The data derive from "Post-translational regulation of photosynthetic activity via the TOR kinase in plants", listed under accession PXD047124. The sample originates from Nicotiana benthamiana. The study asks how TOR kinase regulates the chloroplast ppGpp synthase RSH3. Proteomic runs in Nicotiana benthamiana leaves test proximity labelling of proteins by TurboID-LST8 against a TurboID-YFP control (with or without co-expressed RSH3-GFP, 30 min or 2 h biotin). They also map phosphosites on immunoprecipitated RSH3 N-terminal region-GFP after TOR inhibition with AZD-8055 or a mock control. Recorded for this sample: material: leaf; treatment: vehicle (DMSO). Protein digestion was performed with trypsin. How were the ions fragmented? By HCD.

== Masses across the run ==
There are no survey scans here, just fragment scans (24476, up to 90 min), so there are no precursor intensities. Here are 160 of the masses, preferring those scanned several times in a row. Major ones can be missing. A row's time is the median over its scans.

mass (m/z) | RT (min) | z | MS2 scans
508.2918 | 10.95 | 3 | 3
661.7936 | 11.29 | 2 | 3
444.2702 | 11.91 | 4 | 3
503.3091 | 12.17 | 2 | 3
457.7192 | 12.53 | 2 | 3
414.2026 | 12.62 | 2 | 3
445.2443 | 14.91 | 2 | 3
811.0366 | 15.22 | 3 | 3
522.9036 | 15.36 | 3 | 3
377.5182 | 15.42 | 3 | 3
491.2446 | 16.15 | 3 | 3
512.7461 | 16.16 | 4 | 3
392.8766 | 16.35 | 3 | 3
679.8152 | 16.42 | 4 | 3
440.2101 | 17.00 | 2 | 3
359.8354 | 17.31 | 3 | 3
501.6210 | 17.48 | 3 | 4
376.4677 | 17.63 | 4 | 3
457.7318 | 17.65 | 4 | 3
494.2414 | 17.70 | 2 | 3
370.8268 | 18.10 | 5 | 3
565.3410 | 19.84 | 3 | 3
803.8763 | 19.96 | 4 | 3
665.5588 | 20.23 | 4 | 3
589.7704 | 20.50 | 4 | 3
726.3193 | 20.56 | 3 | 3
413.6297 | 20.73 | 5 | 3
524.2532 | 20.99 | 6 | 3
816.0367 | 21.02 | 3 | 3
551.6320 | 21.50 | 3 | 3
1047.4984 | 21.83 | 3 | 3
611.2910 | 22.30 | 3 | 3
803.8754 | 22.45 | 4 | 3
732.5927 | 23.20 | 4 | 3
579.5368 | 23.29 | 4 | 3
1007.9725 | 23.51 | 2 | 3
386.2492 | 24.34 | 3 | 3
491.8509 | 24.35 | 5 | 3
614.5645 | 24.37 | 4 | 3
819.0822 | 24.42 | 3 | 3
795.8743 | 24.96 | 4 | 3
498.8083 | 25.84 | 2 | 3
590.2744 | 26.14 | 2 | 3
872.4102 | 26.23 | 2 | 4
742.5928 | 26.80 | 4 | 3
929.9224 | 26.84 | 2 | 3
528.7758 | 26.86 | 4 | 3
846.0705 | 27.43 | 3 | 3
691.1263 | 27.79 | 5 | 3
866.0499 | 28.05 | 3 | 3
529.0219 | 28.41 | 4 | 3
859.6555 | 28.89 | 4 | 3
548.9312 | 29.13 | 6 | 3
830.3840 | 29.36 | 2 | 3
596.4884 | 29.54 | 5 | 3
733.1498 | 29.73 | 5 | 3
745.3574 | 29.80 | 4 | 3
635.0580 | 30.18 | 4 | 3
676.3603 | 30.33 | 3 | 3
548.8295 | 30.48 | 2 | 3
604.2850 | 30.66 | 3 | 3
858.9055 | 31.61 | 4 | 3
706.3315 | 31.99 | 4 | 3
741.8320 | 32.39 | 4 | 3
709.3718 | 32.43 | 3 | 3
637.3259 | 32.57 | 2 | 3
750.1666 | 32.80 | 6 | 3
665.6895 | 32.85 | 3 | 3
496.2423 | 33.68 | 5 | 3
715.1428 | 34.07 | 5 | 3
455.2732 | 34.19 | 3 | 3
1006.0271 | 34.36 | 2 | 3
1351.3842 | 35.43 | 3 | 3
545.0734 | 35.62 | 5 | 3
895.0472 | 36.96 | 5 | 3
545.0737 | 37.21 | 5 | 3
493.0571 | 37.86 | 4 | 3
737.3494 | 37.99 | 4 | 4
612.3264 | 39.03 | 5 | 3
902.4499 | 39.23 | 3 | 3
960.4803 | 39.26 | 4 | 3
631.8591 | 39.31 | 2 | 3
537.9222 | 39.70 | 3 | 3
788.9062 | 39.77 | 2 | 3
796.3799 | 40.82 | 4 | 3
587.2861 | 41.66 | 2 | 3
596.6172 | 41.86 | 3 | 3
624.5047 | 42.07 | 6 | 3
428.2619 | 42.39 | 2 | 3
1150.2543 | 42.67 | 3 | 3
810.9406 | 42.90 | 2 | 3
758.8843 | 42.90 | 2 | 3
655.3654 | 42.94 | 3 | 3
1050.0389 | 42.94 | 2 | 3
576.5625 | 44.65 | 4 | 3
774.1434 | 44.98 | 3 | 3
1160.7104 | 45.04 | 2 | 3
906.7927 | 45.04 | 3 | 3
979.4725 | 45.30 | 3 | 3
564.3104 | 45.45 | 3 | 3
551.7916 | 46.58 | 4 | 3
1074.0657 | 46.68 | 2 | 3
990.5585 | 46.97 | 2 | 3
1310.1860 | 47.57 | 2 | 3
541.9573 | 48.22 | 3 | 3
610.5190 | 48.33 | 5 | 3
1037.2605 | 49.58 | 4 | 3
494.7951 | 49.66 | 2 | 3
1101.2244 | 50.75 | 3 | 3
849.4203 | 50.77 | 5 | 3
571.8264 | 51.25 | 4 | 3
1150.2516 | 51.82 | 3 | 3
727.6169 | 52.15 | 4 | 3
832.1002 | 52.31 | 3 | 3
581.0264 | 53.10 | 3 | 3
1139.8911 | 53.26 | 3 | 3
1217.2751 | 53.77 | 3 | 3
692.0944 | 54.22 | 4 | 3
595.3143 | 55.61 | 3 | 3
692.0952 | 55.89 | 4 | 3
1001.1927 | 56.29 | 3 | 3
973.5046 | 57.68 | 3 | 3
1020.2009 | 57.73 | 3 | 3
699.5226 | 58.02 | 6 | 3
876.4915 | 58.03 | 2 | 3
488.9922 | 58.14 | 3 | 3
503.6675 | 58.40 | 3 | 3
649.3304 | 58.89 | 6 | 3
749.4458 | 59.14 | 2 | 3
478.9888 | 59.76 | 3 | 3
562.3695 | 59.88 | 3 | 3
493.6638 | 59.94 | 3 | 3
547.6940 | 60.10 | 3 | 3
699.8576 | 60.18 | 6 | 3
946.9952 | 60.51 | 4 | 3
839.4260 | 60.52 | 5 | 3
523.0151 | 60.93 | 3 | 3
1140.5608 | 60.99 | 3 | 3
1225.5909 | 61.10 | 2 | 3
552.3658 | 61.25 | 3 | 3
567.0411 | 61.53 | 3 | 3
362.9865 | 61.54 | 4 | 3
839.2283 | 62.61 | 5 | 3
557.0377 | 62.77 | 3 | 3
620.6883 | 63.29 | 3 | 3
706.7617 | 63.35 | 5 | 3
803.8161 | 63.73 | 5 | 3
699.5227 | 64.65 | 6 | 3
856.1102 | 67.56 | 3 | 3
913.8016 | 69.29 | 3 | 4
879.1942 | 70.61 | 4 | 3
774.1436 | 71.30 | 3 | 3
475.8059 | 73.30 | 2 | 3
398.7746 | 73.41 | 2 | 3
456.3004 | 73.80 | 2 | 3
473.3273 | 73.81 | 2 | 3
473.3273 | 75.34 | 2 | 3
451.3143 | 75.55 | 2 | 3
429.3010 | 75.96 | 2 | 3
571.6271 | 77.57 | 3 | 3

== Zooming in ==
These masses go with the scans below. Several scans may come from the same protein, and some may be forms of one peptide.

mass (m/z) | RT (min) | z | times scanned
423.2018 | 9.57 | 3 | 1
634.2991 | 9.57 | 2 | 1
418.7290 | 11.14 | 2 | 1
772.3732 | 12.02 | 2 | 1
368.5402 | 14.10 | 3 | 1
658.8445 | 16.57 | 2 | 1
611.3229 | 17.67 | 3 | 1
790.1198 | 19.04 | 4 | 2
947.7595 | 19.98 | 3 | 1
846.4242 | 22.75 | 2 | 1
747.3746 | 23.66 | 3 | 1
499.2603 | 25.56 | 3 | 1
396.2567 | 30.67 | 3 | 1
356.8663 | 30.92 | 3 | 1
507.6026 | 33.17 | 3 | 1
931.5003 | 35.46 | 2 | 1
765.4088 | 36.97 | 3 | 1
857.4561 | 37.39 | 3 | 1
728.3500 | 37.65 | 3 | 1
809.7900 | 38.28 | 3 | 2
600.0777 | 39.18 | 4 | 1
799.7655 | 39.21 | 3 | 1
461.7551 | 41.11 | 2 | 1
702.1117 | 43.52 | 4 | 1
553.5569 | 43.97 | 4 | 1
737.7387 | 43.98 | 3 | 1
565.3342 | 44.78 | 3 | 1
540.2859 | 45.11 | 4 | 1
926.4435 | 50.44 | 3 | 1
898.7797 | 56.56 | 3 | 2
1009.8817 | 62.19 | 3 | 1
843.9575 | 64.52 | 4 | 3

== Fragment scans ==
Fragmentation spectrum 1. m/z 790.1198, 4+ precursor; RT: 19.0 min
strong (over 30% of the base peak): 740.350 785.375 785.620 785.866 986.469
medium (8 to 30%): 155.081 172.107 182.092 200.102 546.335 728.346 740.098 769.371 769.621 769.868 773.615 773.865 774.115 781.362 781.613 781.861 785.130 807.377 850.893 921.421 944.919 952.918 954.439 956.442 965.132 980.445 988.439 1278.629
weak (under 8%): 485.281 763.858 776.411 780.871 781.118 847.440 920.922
Possible sequences: none found

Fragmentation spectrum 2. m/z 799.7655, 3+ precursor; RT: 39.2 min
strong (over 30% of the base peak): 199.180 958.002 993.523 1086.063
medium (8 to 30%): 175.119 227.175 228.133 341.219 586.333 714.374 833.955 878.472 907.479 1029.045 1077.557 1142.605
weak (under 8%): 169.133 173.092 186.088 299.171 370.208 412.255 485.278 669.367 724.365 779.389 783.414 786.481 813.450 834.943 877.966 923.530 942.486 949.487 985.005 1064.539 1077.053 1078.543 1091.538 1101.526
Possible sequences: {"IINAATFTVEREEHTIGNILR": 0.99}
From: DNA-directed RNA polymerases II, IV and V subunit 11 isoform X1 (LOC104233037, A0A1U7WXJ7, Nicotiana sylvestris)
Annotated peaks:
1086.063  y19²⁺
958.002  y16²⁺
993.523  y17²⁺
199.180  a2
1029.045  y18²⁺
907.479  y15²⁺
227.175  b2
1077.557  y19-NH3²⁺
341.219  b3
175.119  y1
1142.605  y20²⁺
228.133  int(IN)
833.955  y14²⁺
714.374  b7-NH3
186.088  int(NA)
985.005  y17-NH3²⁺
669.367  y11²⁺
370.208  int(INAA)
949.487  y16-NH3²⁺
1077.053  y19-H2O²⁺
783.414  y13²⁺
412.255  b4
786.481  y7
299.171  int(INA)
173.092  int(AT)

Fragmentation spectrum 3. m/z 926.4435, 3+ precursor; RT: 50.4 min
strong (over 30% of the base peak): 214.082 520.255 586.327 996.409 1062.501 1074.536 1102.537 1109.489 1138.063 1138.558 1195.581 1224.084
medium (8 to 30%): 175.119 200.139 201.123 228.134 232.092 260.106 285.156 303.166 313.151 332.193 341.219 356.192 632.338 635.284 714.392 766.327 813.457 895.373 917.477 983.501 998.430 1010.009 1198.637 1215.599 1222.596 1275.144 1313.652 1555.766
Possible sequences: {"GSSVGDAGGAADRVLNQLLTEMDGMNAK": 0.99}
From: a variant or close relative of Cell division cycle protein 48 homolog (LOC104213494, A0A1U7VG59, Nicotiana sylvestris)
Annotated peaks:
1224.084  y24²⁺
1138.558  y22²⁺ iso1
996.409  y9
1102.537  y21²⁺
1109.489  y10
214.082  b3-H2O
1138.063  y22²⁺
520.255  y5
1195.581  y23²⁺
766.327  y7
313.151  b4-H2O
1222.596  y11
228.134  int(LN)
895.373  y8
635.284  y6
332.193  y3
1313.652  b15
1010.009  y18²⁺
356.192  int(LNQ)
232.092  b3
200.139  y2-H2O
201.123  y2-NH3
1555.766  b17

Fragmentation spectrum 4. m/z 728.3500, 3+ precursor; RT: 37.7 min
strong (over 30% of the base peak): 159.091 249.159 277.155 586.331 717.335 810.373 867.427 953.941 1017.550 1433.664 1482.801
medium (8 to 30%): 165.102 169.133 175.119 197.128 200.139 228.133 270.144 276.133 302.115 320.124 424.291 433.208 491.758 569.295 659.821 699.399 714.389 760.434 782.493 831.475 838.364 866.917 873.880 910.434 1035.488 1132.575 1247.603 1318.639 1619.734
Possible sequences: {"IYSSLWDADDWATRGGLEK": 0.99}
From: Probable xyloglucan endotransglucosylase/hydrolase protein (XTH, P93349, Nicotiana tabacum)
Annotated peaks:
249.159  a2
953.941  y17²⁺
810.373  y14²⁺
159.091  W immonium
717.335  y13²⁺
1433.664  y13
277.155  b2
1017.550  y9
1035.488  y18²⁺
1318.639  y12
910.434  y16²⁺
866.917  y15²⁺
831.475  y8
659.821  y12²⁺
1132.575  y10
1247.603  y11
228.133  int(GGL)
1619.734  y14
433.208  b4-H2O
760.434  y7
302.115  int(WD)

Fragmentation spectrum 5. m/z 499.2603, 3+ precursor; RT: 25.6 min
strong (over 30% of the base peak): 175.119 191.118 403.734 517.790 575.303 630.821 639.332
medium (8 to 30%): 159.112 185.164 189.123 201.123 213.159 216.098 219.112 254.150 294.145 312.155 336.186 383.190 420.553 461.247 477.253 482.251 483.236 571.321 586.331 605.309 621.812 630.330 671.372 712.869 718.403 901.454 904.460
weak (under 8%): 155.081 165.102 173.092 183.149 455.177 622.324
Possible sequences: {"AFQDLDALQYRR": 0.99}
From: Probable xyloglucan endotransglucosylase/hydrolase protein (XTH, P93349, Nicotiana tabacum)
Annotated peaks:
639.332  y10²⁺
403.734  y6²⁺
575.303  y9²⁺
191.118  a2
630.821  y10-NH3²⁺
517.790  y8²⁺
175.119  y1
461.247  y7²⁺
630.330  y10-H2O²⁺
219.112  b2
712.869  y11²⁺
605.309  y4-NH3
904.460  y7-NH3
718.403  y5-NH3
477.253  y3-NH3

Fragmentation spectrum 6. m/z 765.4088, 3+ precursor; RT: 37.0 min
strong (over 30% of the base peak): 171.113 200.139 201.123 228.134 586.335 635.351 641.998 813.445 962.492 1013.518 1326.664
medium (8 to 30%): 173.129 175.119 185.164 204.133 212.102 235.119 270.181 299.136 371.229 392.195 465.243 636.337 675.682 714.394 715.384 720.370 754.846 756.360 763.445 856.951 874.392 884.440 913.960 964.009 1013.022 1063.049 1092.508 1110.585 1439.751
Possible sequences: {"AVVTPNSSVLSEEAFKGIGGFGK": 0.99}
From: RNA helicase (LOC104237112, A0A1U7XSN0, Nicotiana sylvestris)
Annotated peaks:
962.492  y19²⁺
171.113  b2
201.123  int(VT)
228.134  int(GIG)
1013.518  y20²⁺ iso1
635.351  y7
1326.664  y13
270.181  b3
1439.751  y14
1013.022  y20²⁺
856.951  y17²⁺
371.229  b4
913.960  y18²⁺
173.129  int(VT-CO)
465.243  y5
204.133  y2
1110.585  y11
675.682  y20³⁺
212.102  int(PN)
299.136  int(PNS)
763.445  y8
720.370  y14²⁺

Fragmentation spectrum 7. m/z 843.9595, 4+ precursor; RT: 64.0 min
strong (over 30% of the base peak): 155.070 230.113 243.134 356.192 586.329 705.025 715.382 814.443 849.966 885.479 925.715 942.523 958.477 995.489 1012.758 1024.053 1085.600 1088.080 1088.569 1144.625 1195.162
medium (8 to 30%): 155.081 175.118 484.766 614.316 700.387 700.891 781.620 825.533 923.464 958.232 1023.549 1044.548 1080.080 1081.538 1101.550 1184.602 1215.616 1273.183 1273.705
Possible sequences: {"VGAGAPVYLSAVLEYLAAEVLELAGNAARDNKK": 0.90}
From: Histone H2A (LOC104227783, A0A1U7WUM8, Nicotiana sylvestris)
Annotated peaks:
885.479  y17²⁺
1024.053  y19²⁺ iso1
1144.625  y21²⁺
849.966  y16²⁺
1088.080  y20²⁺
715.382  b8
814.443  y15²⁺
1085.600  b12
356.192  b5
1023.549  y19²⁺
1273.183  y24²⁺
700.891  y13²⁺ iso1
1044.548  y10
700.387  y13²⁺

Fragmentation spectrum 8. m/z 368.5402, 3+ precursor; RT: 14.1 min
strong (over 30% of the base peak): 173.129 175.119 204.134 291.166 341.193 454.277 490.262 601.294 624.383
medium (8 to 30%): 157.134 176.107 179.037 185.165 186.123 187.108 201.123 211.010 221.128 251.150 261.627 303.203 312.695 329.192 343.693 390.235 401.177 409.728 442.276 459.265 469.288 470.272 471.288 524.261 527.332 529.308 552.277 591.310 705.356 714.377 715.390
Possible sequences: {"SLREDIVSGK": 0.99}
From: Peptidyl-prolyl cis-trans isomerase (LOC104237303, A0A1U7XS39, Nicotiana sylvestris)
Annotated peaks:
601.294  b5
204.134  y2
291.166  y3
173.129  a2
390.235  y4
714.377  b6
186.123  y2-H2O
187.108  y2-NH3
401.177  int(RED)
201.123  b2

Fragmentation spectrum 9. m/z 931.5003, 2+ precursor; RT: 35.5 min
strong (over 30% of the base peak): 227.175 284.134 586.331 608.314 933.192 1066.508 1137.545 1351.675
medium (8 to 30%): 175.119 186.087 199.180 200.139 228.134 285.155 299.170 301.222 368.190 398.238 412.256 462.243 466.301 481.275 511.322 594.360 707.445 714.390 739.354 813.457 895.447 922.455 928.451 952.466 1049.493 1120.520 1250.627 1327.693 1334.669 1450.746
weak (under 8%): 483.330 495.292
Possible sequences: {"LLGQVTIANGGVMPNIHQ": 0.50, "ILGQVTIANGGVMPNIHQ": 0.50}
Leucine and isoleucine cannot be told apart here.
From: Histone H2A (LOC104227783, A0A1U7WUM8, Nicotiana sylvestris)
Annotated peaks for the first candidate:
608.314  y5
1137.545  y11
1351.675  y13
1066.508  y10
284.134  y2
227.175  b2
739.354  y6
299.170  int(LGQ)
952.466  y9
1250.627  y12
412.256  b4
199.180  a2
186.087  int(GQ)
228.134  int(QV)
594.360  b6-H2O
1450.746  y14
462.243  int(PNIH)
511.322  b5
398.238  int(LGQV)
200.139  int(QV-CO)
707.445  b7-H2O
895.447  y8
1120.520  y11-NH3
285.155  int(GQV)
483.330  a5

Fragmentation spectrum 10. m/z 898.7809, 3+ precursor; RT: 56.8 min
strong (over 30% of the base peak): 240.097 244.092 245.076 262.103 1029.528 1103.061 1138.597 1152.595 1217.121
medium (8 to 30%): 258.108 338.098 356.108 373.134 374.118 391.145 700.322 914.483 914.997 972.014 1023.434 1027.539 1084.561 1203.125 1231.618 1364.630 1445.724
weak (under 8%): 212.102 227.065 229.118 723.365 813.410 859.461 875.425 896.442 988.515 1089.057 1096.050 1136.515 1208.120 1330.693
Possible sequences: {"(+57.02)-VVVGSEDLAANHDVMQIVEVLEDR": 0.25, "VVVGSEDLAANH(+57.02)DVMQIVEVLEDR": 0.05, "other": 0.70}
Positional isomers that this scan does not fully resolve.
From: RNA helicase (LOC104216693, A0A1U7VT55, Nicotiana sylvestris), if the peptide is right
Annotated peaks for the first candidate:
1138.597  b21²⁺
1445.724  y12
1231.618  y10
1203.125  b22²⁺
1364.630  b13
723.365  y12²⁺
1330.693  y11
875.425  y15-H2O²⁺
859.461  y7

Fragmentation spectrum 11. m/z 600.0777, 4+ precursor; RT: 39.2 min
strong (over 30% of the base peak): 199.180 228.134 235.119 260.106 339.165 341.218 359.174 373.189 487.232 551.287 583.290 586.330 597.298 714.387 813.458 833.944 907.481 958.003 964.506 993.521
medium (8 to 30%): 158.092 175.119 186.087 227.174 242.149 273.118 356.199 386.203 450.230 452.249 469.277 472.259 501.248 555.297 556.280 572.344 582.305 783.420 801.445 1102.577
Same neutral mass as scan 2, at another charge and at about the same time. The peaks in common include that scan's b2, b3, y1, y13²⁺, y14²⁺, y15²⁺, y16²⁺ and y17²⁺.
Possible sequences: {"IINAATFTVEREEHTIGNILR": 0.90}
From: DNA-directed RNA polymerases II, IV and V subunit 11 isoform X1 (LOC104233037, A0A1U7WXJ7, Nicotiana sylvestris)
Annotated peaks:
199.180  a2
341.218  b3
958.003  y16²⁺
907.481  y15²⁺
993.521  y17²⁺
833.944  y14²⁺
582.305  y10-H2O²⁺
572.344  y5
158.092  y1-NH3
783.420  y13²⁺
386.203  int(TIGN)
227.174  b2
175.119  y1

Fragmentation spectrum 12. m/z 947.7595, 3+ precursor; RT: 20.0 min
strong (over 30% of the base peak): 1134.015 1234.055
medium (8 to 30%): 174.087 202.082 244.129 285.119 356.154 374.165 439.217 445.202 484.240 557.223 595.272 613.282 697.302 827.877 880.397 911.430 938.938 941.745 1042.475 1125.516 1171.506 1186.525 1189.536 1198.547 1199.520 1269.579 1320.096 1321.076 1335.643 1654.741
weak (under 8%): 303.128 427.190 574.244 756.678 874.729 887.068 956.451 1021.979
Possible sequences: {"DSTAAEPEEKEPEEKEMTLEEYEK": 0.99}
From: RGG repeats nuclear RNA binding protein A (RggA, Q9SQ56, Nicotiana tabacum)
Annotated peaks:
1134.015  y18²⁺
1234.055  y20²⁺
1269.579  y21²⁺
1654.741  y13
1198.547  y19²⁺
827.877  y13²⁺
1171.506  y9
613.282  int(PEEKE)
1189.536  y19-H2O²⁺
1042.475  y8
1320.096  y22²⁺
484.240  int(PEEK)
941.745  p-H2O³⁺
880.397  y22³⁺
439.217  y3
244.129  int(TAA)
911.430  y7
557.223  b6-H2O
697.302  y5
956.451  y15²⁺

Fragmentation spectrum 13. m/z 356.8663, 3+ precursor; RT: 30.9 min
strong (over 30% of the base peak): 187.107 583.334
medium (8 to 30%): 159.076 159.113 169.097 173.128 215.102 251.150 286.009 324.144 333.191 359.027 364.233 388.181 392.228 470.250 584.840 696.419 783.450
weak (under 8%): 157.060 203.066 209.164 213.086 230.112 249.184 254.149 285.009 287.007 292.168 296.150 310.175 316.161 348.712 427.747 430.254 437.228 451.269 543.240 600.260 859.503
Possible sequences: {"DVASILHWK": 0.99}
From: Carbonic anhydrase (LOC104247023, A0A1U7YDQ8, Nicotiana sylvestris)
Annotated peaks:
187.107  a2
583.334  y4
333.191  y2
470.250  y3
696.419  y5
251.150  int(LH)
783.450  y6
324.144  int(HW)
215.102  b2
159.076  int(AS)
364.233  int(ILH)
392.228  y6²⁺
437.228  int(LHW)
348.712  y5²⁺
427.747  y7²⁺
451.269  int(SILH)
292.168  y4²⁺
296.150  int(HW-CO)
316.161  y2-NH3

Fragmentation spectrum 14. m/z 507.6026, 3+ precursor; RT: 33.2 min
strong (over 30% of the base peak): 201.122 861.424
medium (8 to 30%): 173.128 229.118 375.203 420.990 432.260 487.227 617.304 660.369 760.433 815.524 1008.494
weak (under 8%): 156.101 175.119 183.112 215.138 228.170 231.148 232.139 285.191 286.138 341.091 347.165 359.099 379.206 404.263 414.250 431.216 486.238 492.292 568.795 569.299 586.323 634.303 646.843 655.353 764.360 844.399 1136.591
Possible sequences: {"DLGVKFPFNQPMK": 0.99}
From: Probable xyloglucan endotransglucosylase/hydrolase protein (XTH, P93349, Nicotiana tabacum)
Annotated peaks:
201.122  a2
861.424  y7
1008.494  y8
432.260  int(GVKF)
375.203  y3
617.304  y5
660.369  b6
229.118  b2
487.227  int(PFNQ)
646.843  y11²⁺
844.399  y7-NH3
431.216  y7²⁺
228.170  int(VK)
286.138  b3
569.299  y9²⁺ iso1
486.238  y4-NH3
285.191  int(GVK)
1136.591  y9
568.795  y9²⁺

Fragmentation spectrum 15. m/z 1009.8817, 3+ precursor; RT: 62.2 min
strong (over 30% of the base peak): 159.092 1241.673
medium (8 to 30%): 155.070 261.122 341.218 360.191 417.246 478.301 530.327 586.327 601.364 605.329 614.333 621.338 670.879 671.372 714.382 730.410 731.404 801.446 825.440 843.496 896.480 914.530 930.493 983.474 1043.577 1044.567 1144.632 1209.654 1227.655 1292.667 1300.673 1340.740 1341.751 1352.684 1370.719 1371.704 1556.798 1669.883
Possible sequences: {"PYVVTGLLAETTILWEPTLEAEALAAQK": 0.99}
From: Glutamine synthetase (LOC107766022, A0A1S3XKM0, Nicotiana tabacum)
Annotated peaks:
1241.673  y12
159.092  W immonium
1556.798  y14
1370.719  y13
1043.577  b10
730.410  b7
801.446  y8
621.338  y12²⁺
930.493  y9
843.496  b8
1227.655  b12-H2O
1144.632  b11
417.246  y4
360.191  b3
601.364  y6
1341.751  b13-H2O iso1
914.530  b9
1340.740  b13-H2O
1669.883  y15
530.327  y5
261.122  b2
1352.684  y13-H2O

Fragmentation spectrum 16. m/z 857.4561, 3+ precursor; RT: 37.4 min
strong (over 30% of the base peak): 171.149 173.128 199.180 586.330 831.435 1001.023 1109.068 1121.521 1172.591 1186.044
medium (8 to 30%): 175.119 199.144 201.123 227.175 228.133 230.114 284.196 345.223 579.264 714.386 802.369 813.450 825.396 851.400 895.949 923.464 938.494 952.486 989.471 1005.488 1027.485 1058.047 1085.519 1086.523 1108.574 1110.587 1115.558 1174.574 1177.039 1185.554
Possible sequences: {"IIGATNPLESAPGTIRGDYAIDIGR": 0.90}
From: Nucleoside diphosphate kinase 1 (Q56E62, Nicotiana tabacum)
Annotated peaks:
1001.023  y19²⁺
1172.591  y23²⁺
1109.068  y21²⁺ iso1
199.180  a2
831.435  y16²⁺
345.223  y3
895.949  y17²⁺
1108.574  y21²⁺
1058.047  y20²⁺
952.486  y18²⁺
230.114  int(GAT)
175.119  y1
284.196  b3
227.175  b2

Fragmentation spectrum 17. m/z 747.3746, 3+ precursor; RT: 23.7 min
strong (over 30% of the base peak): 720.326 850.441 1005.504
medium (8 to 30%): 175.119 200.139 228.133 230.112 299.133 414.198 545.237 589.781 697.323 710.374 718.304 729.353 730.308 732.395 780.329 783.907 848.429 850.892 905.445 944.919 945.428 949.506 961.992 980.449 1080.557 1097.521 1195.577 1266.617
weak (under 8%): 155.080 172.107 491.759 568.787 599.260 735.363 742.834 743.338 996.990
Possible sequences: {"TQSINEFLKPAEGENYSRR isolated at M+1": 0.90}
From: RGG repeats nuclear RNA binding protein A (RggA, Q9SQ56, Nicotiana tabacum)
Annotated peaks:
1005.504  y17²⁺
905.445  y15²⁺
230.112  b2
783.907  y13²⁺
175.119  y1
589.781  y10²⁺
848.429  y14²⁺
710.374  y12²⁺
961.992  y16²⁺
299.133  b3-H2O
996.990  y17-NH3²⁺

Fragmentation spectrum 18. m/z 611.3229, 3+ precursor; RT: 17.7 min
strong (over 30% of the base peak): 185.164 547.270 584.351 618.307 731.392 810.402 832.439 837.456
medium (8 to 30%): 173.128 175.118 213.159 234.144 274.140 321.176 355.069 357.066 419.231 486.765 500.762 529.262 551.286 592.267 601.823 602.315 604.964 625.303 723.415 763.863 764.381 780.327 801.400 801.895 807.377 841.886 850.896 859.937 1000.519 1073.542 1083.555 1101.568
Possible sequences: {"LVERPQNYTLAPESSK": 0.99}
From: Coatomer subunit beta (LOC107792487, A0A1S4A0V0, Nicotiana tabacum)
Annotated peaks:
547.270  y5
810.402  y14²⁺
185.164  a2
618.307  y6
837.456  b7
731.392  y7
832.439  y8
321.176  y3
859.937  y15²⁺
213.159  b2
801.895  y14-NH3²⁺
1101.568  b9
801.400  y14-H2O²⁺
1000.519  b8
723.415  b6
500.762  b8²⁺
529.262  y5-H2O
551.286  b9²⁺
1083.555  b9-H2O
419.231  b7²⁺
274.140  y5²⁺
234.144  y2

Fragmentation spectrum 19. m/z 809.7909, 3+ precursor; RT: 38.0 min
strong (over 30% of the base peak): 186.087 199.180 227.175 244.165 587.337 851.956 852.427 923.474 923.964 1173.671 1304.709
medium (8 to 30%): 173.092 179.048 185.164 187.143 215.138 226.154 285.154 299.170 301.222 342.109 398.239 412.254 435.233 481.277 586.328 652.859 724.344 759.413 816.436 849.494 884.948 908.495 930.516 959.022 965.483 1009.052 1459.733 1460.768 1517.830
Possible sequences: {"LLGQVTIANGGVMPNIHQNLLPK": 0.50, "ILGQVTIANGGVMPNIHQNLLPK": 0.50}
Leucine and isoleucine cannot be told apart here.
From: Histone H2A (LOC104227783, A0A1U7WUM8, Nicotiana sylvestris)
Annotated peaks for the first candidate:
1173.671  y10
244.165  y2
199.180  a2
227.175  b2
1304.709  y11
587.337  y10²⁺
186.087  int(GQ)
851.956  y16²⁺
299.170  int(LGQ)
959.022  y18²⁺
849.494  y7
412.254  b4
908.495  y17²⁺
226.154  y2-H2O
816.436  y15²⁺
652.859  y11²⁺
187.143  int(TI-CO)
215.138  int(TI)
759.413  y14²⁺
1517.830  y14
398.239  int(LGQV)
285.154  int(GQV)

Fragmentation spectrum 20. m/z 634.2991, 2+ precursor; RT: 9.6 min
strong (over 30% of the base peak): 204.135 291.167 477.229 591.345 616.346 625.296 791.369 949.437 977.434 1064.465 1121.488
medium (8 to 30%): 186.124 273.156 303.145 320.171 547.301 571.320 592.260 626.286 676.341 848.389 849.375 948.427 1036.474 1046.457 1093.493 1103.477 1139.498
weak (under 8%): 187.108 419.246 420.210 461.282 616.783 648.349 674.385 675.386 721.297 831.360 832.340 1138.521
Possible sequences: {"YRVQEDGESGK": 0.99}
From: RGG repeats nuclear RNA binding protein A (RggA, Q9SQ56, Nicotiana tabacum)
Annotated peaks:
977.434  b8
291.167  y3
791.369  b6
204.135  y2
477.229  y5
1121.488  b10
1064.465  b9
625.296  p-H2O²⁺
949.437  a8
848.389  b7
303.145  b2-NH3
676.341  b5
948.427  y9
186.124  y2-H2O
547.301  b4
1036.474  a9
1093.493  a10
592.260  y6
320.171  b2
1046.457  b9-H2O
273.156  y3-H2O
1103.477  b10-H2O
721.297  y7
832.340  y8-NH3
648.349  a5
831.360  b7-NH3
187.108  y2-NH3
420.210  y4

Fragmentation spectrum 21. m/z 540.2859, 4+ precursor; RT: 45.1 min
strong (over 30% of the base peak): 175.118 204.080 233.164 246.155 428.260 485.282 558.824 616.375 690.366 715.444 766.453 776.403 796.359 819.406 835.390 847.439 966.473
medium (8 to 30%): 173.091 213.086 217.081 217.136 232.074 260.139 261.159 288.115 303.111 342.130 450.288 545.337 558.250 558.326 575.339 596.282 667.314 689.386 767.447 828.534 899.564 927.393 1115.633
Possible sequences: {"SHPPYAEM(+15.99)ISEAIVALKER isolated at M+1": 0.85, "other": 0.15}
From: Histone H1-like (LOC104228819, A0A1U7WI98, Nicotiana sylvestris)
Annotated peaks:
715.444  y6
616.375  y5
558.824  y10²⁺ iso1
175.118  y1
558.326  y10²⁺
899.564  y8
828.534  y7
1115.633  y10
450.288  y8²⁺
545.337  y4

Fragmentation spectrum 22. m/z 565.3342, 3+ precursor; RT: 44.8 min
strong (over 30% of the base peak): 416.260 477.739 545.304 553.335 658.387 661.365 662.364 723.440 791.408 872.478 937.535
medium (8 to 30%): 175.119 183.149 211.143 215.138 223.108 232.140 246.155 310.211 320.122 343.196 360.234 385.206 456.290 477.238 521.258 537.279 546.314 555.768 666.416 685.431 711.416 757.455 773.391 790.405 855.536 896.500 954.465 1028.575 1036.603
Possible sequences: {"KDPIVLGVDVLEGIAR": 0.99}
From: Eukaryotic translation initiation factor 5B (LOC107796952, A0A1S4AEZ3, Nicotiana tabacum)
Annotated peaks:
545.304  y5
658.387  y6
416.260  y4
937.535  b9
872.478  y8
553.335  b5
723.440  b7
175.119  y1
1036.603  b10
757.455  y7
666.416  b6
211.143  int(PI)
1028.575  y10
385.206  int(LGVD)
183.149  int(PI-CO)
246.155  y2
310.211  int(PIV)

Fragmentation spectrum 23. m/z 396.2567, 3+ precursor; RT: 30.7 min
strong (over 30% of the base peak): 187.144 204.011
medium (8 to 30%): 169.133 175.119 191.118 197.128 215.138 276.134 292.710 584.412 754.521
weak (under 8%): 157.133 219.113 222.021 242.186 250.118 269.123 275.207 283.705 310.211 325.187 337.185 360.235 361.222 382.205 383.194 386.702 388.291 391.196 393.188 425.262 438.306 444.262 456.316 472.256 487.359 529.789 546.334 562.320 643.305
Possible sequences: {"TLAFGIPVLKK": 0.99}
From: RNA helicase (LOC104237112, A0A1U7XSN0, Nicotiana sylvestris)
Annotated peaks:
187.144  a2
584.412  y5
754.521  y7
292.710  y5²⁺
276.134  int(AFG)
197.128  b2-H2O
215.138  b2
388.291  y3
275.207  y2
487.359  y4
310.211  int(IPV)
472.256  b5-H2O
438.306  int(PVLK)

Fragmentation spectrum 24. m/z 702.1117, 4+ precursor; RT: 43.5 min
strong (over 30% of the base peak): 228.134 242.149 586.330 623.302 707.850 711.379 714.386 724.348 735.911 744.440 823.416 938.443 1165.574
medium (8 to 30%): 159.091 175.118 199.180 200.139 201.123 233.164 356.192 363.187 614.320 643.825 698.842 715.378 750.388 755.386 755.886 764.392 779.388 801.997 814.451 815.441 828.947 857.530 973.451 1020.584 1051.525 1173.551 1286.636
Possible sequences: {"LQSDSGTVNRVEQLLNLDVTPYTDK": 0.90}
From: Glutamine synthetase (LOC107766022, A0A1S3XKM0, Nicotiana tabacum)
Annotated peaks:
623.302  y5
938.443  y8
724.348  y6
823.416  y7
242.149  b2
707.850  b13²⁺
228.134  int(LN)
1165.574  y10
764.392  b14²⁺
1051.525  y9
698.842  b13-H2O²⁺
1286.636  b12
200.139  int(LN-CO)
755.886  b14-NH3²⁺
363.187  y3
201.123  int(TV)
755.386  b14-H2O²⁺
643.825  b12²⁺

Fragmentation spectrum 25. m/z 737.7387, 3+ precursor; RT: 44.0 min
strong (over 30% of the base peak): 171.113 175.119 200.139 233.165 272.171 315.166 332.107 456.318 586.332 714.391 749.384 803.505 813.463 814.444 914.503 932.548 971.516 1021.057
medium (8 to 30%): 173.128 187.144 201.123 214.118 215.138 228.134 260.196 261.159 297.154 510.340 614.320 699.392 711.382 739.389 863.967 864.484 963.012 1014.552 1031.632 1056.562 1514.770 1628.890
Possible sequences: {"VAVNTVIQDEKEFLDHIIK": 0.99}
From: Coatomer subunit beta (LOC107792487, A0A1S4A0V0, Nicotiana tabacum)
Annotated peaks:
171.113  b2
814.444  y13²⁺
971.516  y16²⁺
914.503  y15²⁺
315.166  int(VNT)
749.384  y12-NH3²⁺
1021.057  y17²⁺
963.012  y16-NH3²⁺
510.340  y4
863.967  y14²⁺
187.144  y3²⁺
1056.562  y18²⁺
1514.770  y12
1014.552  y8
260.196  y2
297.154  int(VNT-H2O)

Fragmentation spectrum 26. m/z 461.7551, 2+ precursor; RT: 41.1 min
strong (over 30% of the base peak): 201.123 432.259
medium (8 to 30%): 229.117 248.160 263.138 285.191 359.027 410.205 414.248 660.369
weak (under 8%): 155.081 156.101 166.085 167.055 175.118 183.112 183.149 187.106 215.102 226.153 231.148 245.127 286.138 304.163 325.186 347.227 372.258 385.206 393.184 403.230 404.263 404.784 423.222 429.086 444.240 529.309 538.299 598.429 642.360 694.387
Compared with scan 14, the neutral mass is about 598.29 Da lighter. Recurring here: scan 14's b2, b3 and b6. Moved by the same mass: that scan's y7 to 263.138 (y2 here), y8 to 410.205 (y3 here), y9 to 538.299 (y4 here).
Possible sequences: {"DLGVKFPF": 0.99}
From: Probable xyloglucan endotransglucosylase/hydrolase protein (XTH, P93349, Nicotiana tabacum)
Annotated peaks:
201.123  a2
432.259  int(GVKF)
263.138  y2
229.117  b2
410.205  y3
285.191  int(GVK)
660.369  b6
286.138  b3
694.387  y6
538.299  y4
245.127  y2-H2O
642.360  b6-H2O
385.206  b4
166.085  y1

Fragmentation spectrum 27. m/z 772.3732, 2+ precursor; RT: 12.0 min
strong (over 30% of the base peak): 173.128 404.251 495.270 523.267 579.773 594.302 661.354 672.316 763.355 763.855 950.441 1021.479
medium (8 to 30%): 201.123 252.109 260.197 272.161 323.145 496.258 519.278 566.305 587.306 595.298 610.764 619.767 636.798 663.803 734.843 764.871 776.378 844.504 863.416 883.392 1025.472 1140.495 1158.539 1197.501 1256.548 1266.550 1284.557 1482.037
Possible sequences: {"SLANHASSDAADGSIK": 0.99}
From: Histone-lysine N-methyltransferase 2D-like (LOC104239556, A0A1U7XSC3, Nicotiana sylvestris)
Annotated peaks:
950.441  y10
763.855  p-NH3²⁺
1021.479  y11
404.251  y4
763.355  p-H2O²⁺
594.302  b6
579.773  y12²⁺
672.316  y14²⁺
495.270  a5
523.267  b5
661.354  y7
173.128  a2
1158.539  y12
201.123  b2
863.416  y9
1284.557  b14
663.803  y14-NH3²⁺
636.798  y13²⁺
1140.495  b12
883.392  b9
1266.550  b14-H2O
566.305  a6
260.197  y2
519.278  y5
323.145  int(ANH)
272.161  b3
776.378  y8
1256.548  a14
1197.501  b13
252.109  int(NH)
1025.472  b11

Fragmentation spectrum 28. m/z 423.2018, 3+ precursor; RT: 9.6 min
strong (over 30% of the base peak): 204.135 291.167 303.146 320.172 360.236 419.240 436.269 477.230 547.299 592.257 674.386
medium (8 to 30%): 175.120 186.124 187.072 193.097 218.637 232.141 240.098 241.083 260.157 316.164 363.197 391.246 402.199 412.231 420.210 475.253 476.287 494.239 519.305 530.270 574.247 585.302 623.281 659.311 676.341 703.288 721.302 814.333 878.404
Same neutral mass as scan 20, at another charge and at about the same time. The peaks in common include scan 20's b4, b5, y2, y3, y4, y5, y6 and y7.
Possible sequences: {"YRVQEDGESGK": 0.99}
From: RGG repeats nuclear RNA binding protein A (RggA, Q9SQ56, Nicotiana tabacum)
Annotated peaks:
291.167  y3
303.146  b2-NH3
477.230  y5
320.172  b2
547.299  b4
592.257  y6
204.135  y2
419.240  b3
721.302  y7
703.288  y7-H2O
676.341  b5
659.311  b5-NH3
186.124  y2-H2O
519.305  a4
402.199  y4-H2O
391.246  a3
574.247  y6-H2O
187.072  int(GE)
420.210  y4
530.270  b4-NH3

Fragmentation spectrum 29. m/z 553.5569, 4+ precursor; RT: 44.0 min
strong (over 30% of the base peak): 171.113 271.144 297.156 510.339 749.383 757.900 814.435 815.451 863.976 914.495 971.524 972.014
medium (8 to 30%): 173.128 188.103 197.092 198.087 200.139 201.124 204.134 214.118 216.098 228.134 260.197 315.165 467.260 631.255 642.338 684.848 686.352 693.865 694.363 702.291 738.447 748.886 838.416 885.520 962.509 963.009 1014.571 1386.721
The same neutral mass as scan 25, in a different charge state and at about the same time. The peaks in common include that scan's b2, y2, y4, y8, y13²⁺, y14²⁺, y15²⁺ and y16²⁺.
Possible sequences: {"VAVNTVIQDEKEFLDHIIK": 0.99}
From: Coatomer subunit beta (LOC107792487, A0A1S4A0V0, Nicotiana tabacum)
Annotated peaks:
171.113  b2
814.435  y13²⁺
749.383  y12-NH3²⁺
971.524  y16²⁺
863.976  y14²⁺
757.900  y12²⁺
914.495  y15²⁺
510.339  y4
297.156  int(VNT-H2O)
216.098  int(NT)
1014.571  y8
201.124  int(TV)
885.520  y7
173.128  int(TV-CO)
315.165  int(VNT)
963.009  y16-NH3²⁺
214.118  int(VN)
1386.721  y11
198.087  int(NT-H2O)
260.197  y2
694.363  y11²⁺ iso1
738.447  y6
693.865  y11²⁺
467.260  b5-H2O
748.886  y12-H2O²⁺
188.103  int(NT-CO)
962.509  y16-H2O²⁺

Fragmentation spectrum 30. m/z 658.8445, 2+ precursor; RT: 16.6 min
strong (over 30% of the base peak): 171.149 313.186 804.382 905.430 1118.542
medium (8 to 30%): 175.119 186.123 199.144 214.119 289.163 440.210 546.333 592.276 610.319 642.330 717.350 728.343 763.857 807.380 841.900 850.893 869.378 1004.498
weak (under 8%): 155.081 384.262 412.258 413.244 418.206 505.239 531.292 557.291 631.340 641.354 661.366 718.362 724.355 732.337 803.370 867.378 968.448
Possible sequences: {"VVNVTSGEIENR": 0.99}
From: Protein yippee-like (LOC104230809, A0A1U7X546, Nicotiana sylvestris)
Annotated peaks:
905.430  y8
804.382  y7
1118.542  y10
313.186  b3
171.149  a2
186.123  int(VN-CO)
717.350  y6
199.144  b2
1004.498  y9
175.119  y1
214.119  int(VN)
289.163  y2
412.258  b4
418.206  y3
384.262  a4
531.292  y4

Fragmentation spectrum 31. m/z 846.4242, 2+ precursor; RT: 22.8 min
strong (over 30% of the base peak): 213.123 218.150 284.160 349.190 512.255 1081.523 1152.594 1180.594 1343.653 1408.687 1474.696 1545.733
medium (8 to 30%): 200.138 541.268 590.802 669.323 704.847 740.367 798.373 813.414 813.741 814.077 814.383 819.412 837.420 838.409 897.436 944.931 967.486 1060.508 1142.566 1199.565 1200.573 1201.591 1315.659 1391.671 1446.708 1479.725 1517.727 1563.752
Possible sequences: {"(+42.01)-AVAPTAREENVYMAK": 0.99}
From: 14-3-3-like protein C (P93343, Nicotiana tabacum)
Annotated peaks:
1180.594  b11
213.123  b2
1343.653  b12
218.150  y2
1081.523  b10
1474.696  b13
1408.687  y12
349.190  y3
1545.733  b14
1152.594  a11
284.160  b3
512.255  y4
704.847  y12²⁺
590.802  b11²⁺
1315.659  a12
967.486  b9
1446.708  a13
1479.725  y13
200.138  y2-H2O
740.367  y13²⁺
541.268  b10²⁺
1391.671  y12-NH3
837.420  p-H2O²⁺

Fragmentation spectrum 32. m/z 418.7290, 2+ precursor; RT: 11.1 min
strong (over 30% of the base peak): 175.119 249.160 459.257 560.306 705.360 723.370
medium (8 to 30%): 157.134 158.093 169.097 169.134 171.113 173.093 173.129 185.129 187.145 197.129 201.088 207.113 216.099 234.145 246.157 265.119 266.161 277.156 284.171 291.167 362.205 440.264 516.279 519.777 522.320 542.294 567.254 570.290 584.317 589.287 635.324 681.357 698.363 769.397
Possible sequences: {"IYTPAGSK": 0.99}
From: RING-type E3 ubiquitin transferase (LOC104227599, A0A1U7WVB3, Nicotiana sylvestris)
Annotated peaks:
459.257  y5
560.306  y6
249.160  a2
723.370  y7
705.360  y7-H2O
277.156  b2
234.145  y2
291.167  y3
362.205  y4
173.093  y4-NH3²⁺
542.294  y6-H2O
169.097  int(PA)
216.099  int(AGS)
265.119  int(YT)

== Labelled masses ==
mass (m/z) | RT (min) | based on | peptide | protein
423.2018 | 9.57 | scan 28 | YRVQEDGESGK | RggA
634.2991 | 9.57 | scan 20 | YRVQEDGESGK | RggA
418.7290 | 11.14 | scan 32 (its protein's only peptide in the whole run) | IYTPAGSK | RING-type E3 ubiquitin transferase (A0A1U7WVB3) (rests on one peptide)
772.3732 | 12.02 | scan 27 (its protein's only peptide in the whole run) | SLANHASSDAADGSIK | Histone-lysine N-methyltransferase 2D-like (A0A1U7XSC3) (rests on one peptide)
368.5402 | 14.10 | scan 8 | SLREDIVSGK | Peptidyl-prolyl cis-trans isomerase (A0A1U7XS39)
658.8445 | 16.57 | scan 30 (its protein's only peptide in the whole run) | VVNVTSGEIENR | Protein yippee-like (A0A1U7X546) (rests on one peptide)
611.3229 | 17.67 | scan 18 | LVERPQNYTLAPESSK | Coatomer subunit beta (A0A1S4A0V0)
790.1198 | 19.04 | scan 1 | not assigned | -
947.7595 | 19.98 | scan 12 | DSTAAEPEEKEPEEKEMTLEEYEK | RggA
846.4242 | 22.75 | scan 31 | (+42.01)-AVAPTAREENVYMAK | 14-3-3-like protein C (P93343)
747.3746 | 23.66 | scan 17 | TQSINEFLKPAEGENYSRR isolated at M+1 | RggA
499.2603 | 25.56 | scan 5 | AFQDLDALQYRR | XTH
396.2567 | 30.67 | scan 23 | TLAFGIPVLKK | RNA helicase (A0A1U7XSN0)
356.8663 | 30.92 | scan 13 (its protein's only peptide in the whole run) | DVASILHWK | Carbonic anhydrase (A0A1U7YDQ8) (rests on one peptide)
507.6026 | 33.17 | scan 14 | DLGVKFPFNQPMK | XTH
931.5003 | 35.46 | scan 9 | LLGQVTIANGGVMPNIHQ (I or L uncertain) | Histone H2A (A0A1U7WUM8)
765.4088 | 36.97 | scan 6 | AVVTPNSSVLSEEAFKGIGGFGK | RNA helicase (A0A1U7XSN0)
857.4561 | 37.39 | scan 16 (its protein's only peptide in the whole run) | IIGATNPLESAPGTIRGDYAIDIGR | Nucleoside diphosphate kinase 1 (Q56E62) (rests on one peptide)
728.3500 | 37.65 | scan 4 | IYSSLWDADDWATRGGLEK | XTH
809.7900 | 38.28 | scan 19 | LLGQVTIANGGVMPNIHQNLLPK (I or L uncertain) | Histone H2A (A0A1U7WUM8)
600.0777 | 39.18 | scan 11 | IINAATFTVEREEHTIGNILR | DNA-directed RNA polymerases II, IV and V subunit 11 isoform X1 (A0A1U7WXJ7)
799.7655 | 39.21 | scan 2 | IINAATFTVEREEHTIGNILR | DNA-directed RNA polymerases II, IV and V subunit 11 isoform X1 (A0A1U7WXJ7)
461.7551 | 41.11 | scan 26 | DLGVKFPF | XTH
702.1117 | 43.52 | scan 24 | LQSDSGTVNRVEQLLNLDVTPYTDK | Glutamine synthetase (A0A1S3XKM0)
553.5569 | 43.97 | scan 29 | VAVNTVIQDEKEFLDHIIK | Coatomer subunit beta (A0A1S4A0V0)
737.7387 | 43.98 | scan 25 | VAVNTVIQDEKEFLDHIIK | Coatomer subunit beta (A0A1S4A0V0)
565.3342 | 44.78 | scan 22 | KDPIVLGVDVLEGIAR | Eukaryotic translation initiation factor 5B (A0A1S4AEZ3)
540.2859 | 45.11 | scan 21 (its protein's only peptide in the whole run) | SHPPYAEM(+15.99)ISEAIVALKER isolated at M+1 | Histone H1-like (A0A1U7WI98) (rests on one peptide)
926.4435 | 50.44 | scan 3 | GSSVGDAGGAADRVLNQLLTEMDGMNAK | a variant or close relative of Cell division cycle protein 48 homolog (A0A1U7VG59)
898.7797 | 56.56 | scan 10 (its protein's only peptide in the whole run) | (+57.02)-VVVGSEDLAANHDVMQIVEVLEDR (only a guess) | RNA helicase (A0A1U7VT55), if the peptide is right (rests on one peptide)
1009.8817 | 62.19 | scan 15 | PYVVTGLLAETTILWEPTLEAEALAAQK | Glutamine synthetase (A0A1S3XKM0)
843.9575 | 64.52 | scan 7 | VGAGAPVYLSAVLEYLAAEVLELAGNAARDNKK | Histone H2A (A0A1U7WUM8)

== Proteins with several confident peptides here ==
- Scans 4, 5, 14 and 26: 4 peptides of Probable xyloglucan endotransglucosylase/hydrolase protein (XTH, P93349, Nicotiana tabacum). These scans cover residues 177-208 and 251-262 of its 295 residues.
- Scans 6 and 23: 2 peptides of RNA helicase (LOC104237112, A0A1U7XSN0, Nicotiana sylvestris). These scans cover residues 53-75 and 155-165 of its 741 residues.
- Scans 7, 9 and 19: 3 peptides of Histone H2A (LOC104227783, A0A1U7WUM8, Nicotiana sylvestris). These scans cover residues 53-85 and 106-128 of its 144 residues.
- Scans 12, 17, 20 and 28: 3 peptides of RGG repeats nuclear RNA binding protein A (RggA, Q9SQ56, Nicotiana tabacum). These scans cover residues 44-54, 156-179 and 240-258 of its 299 residues.
- Scans 15 and 24: 2 peptides of Glutamine synthetase (LOC107766022, A0A1S3XKM0, Nicotiana tabacum). These scans cover residues 54-78 and 400-427 of its 432 residues.
- Scans 18, 25 and 29: 2 peptides of Coatomer subunit beta (LOC107792487, A0A1S4A0V0, Nicotiana tabacum). These scans cover residues 770-785 and 854-872 of its 980 residues.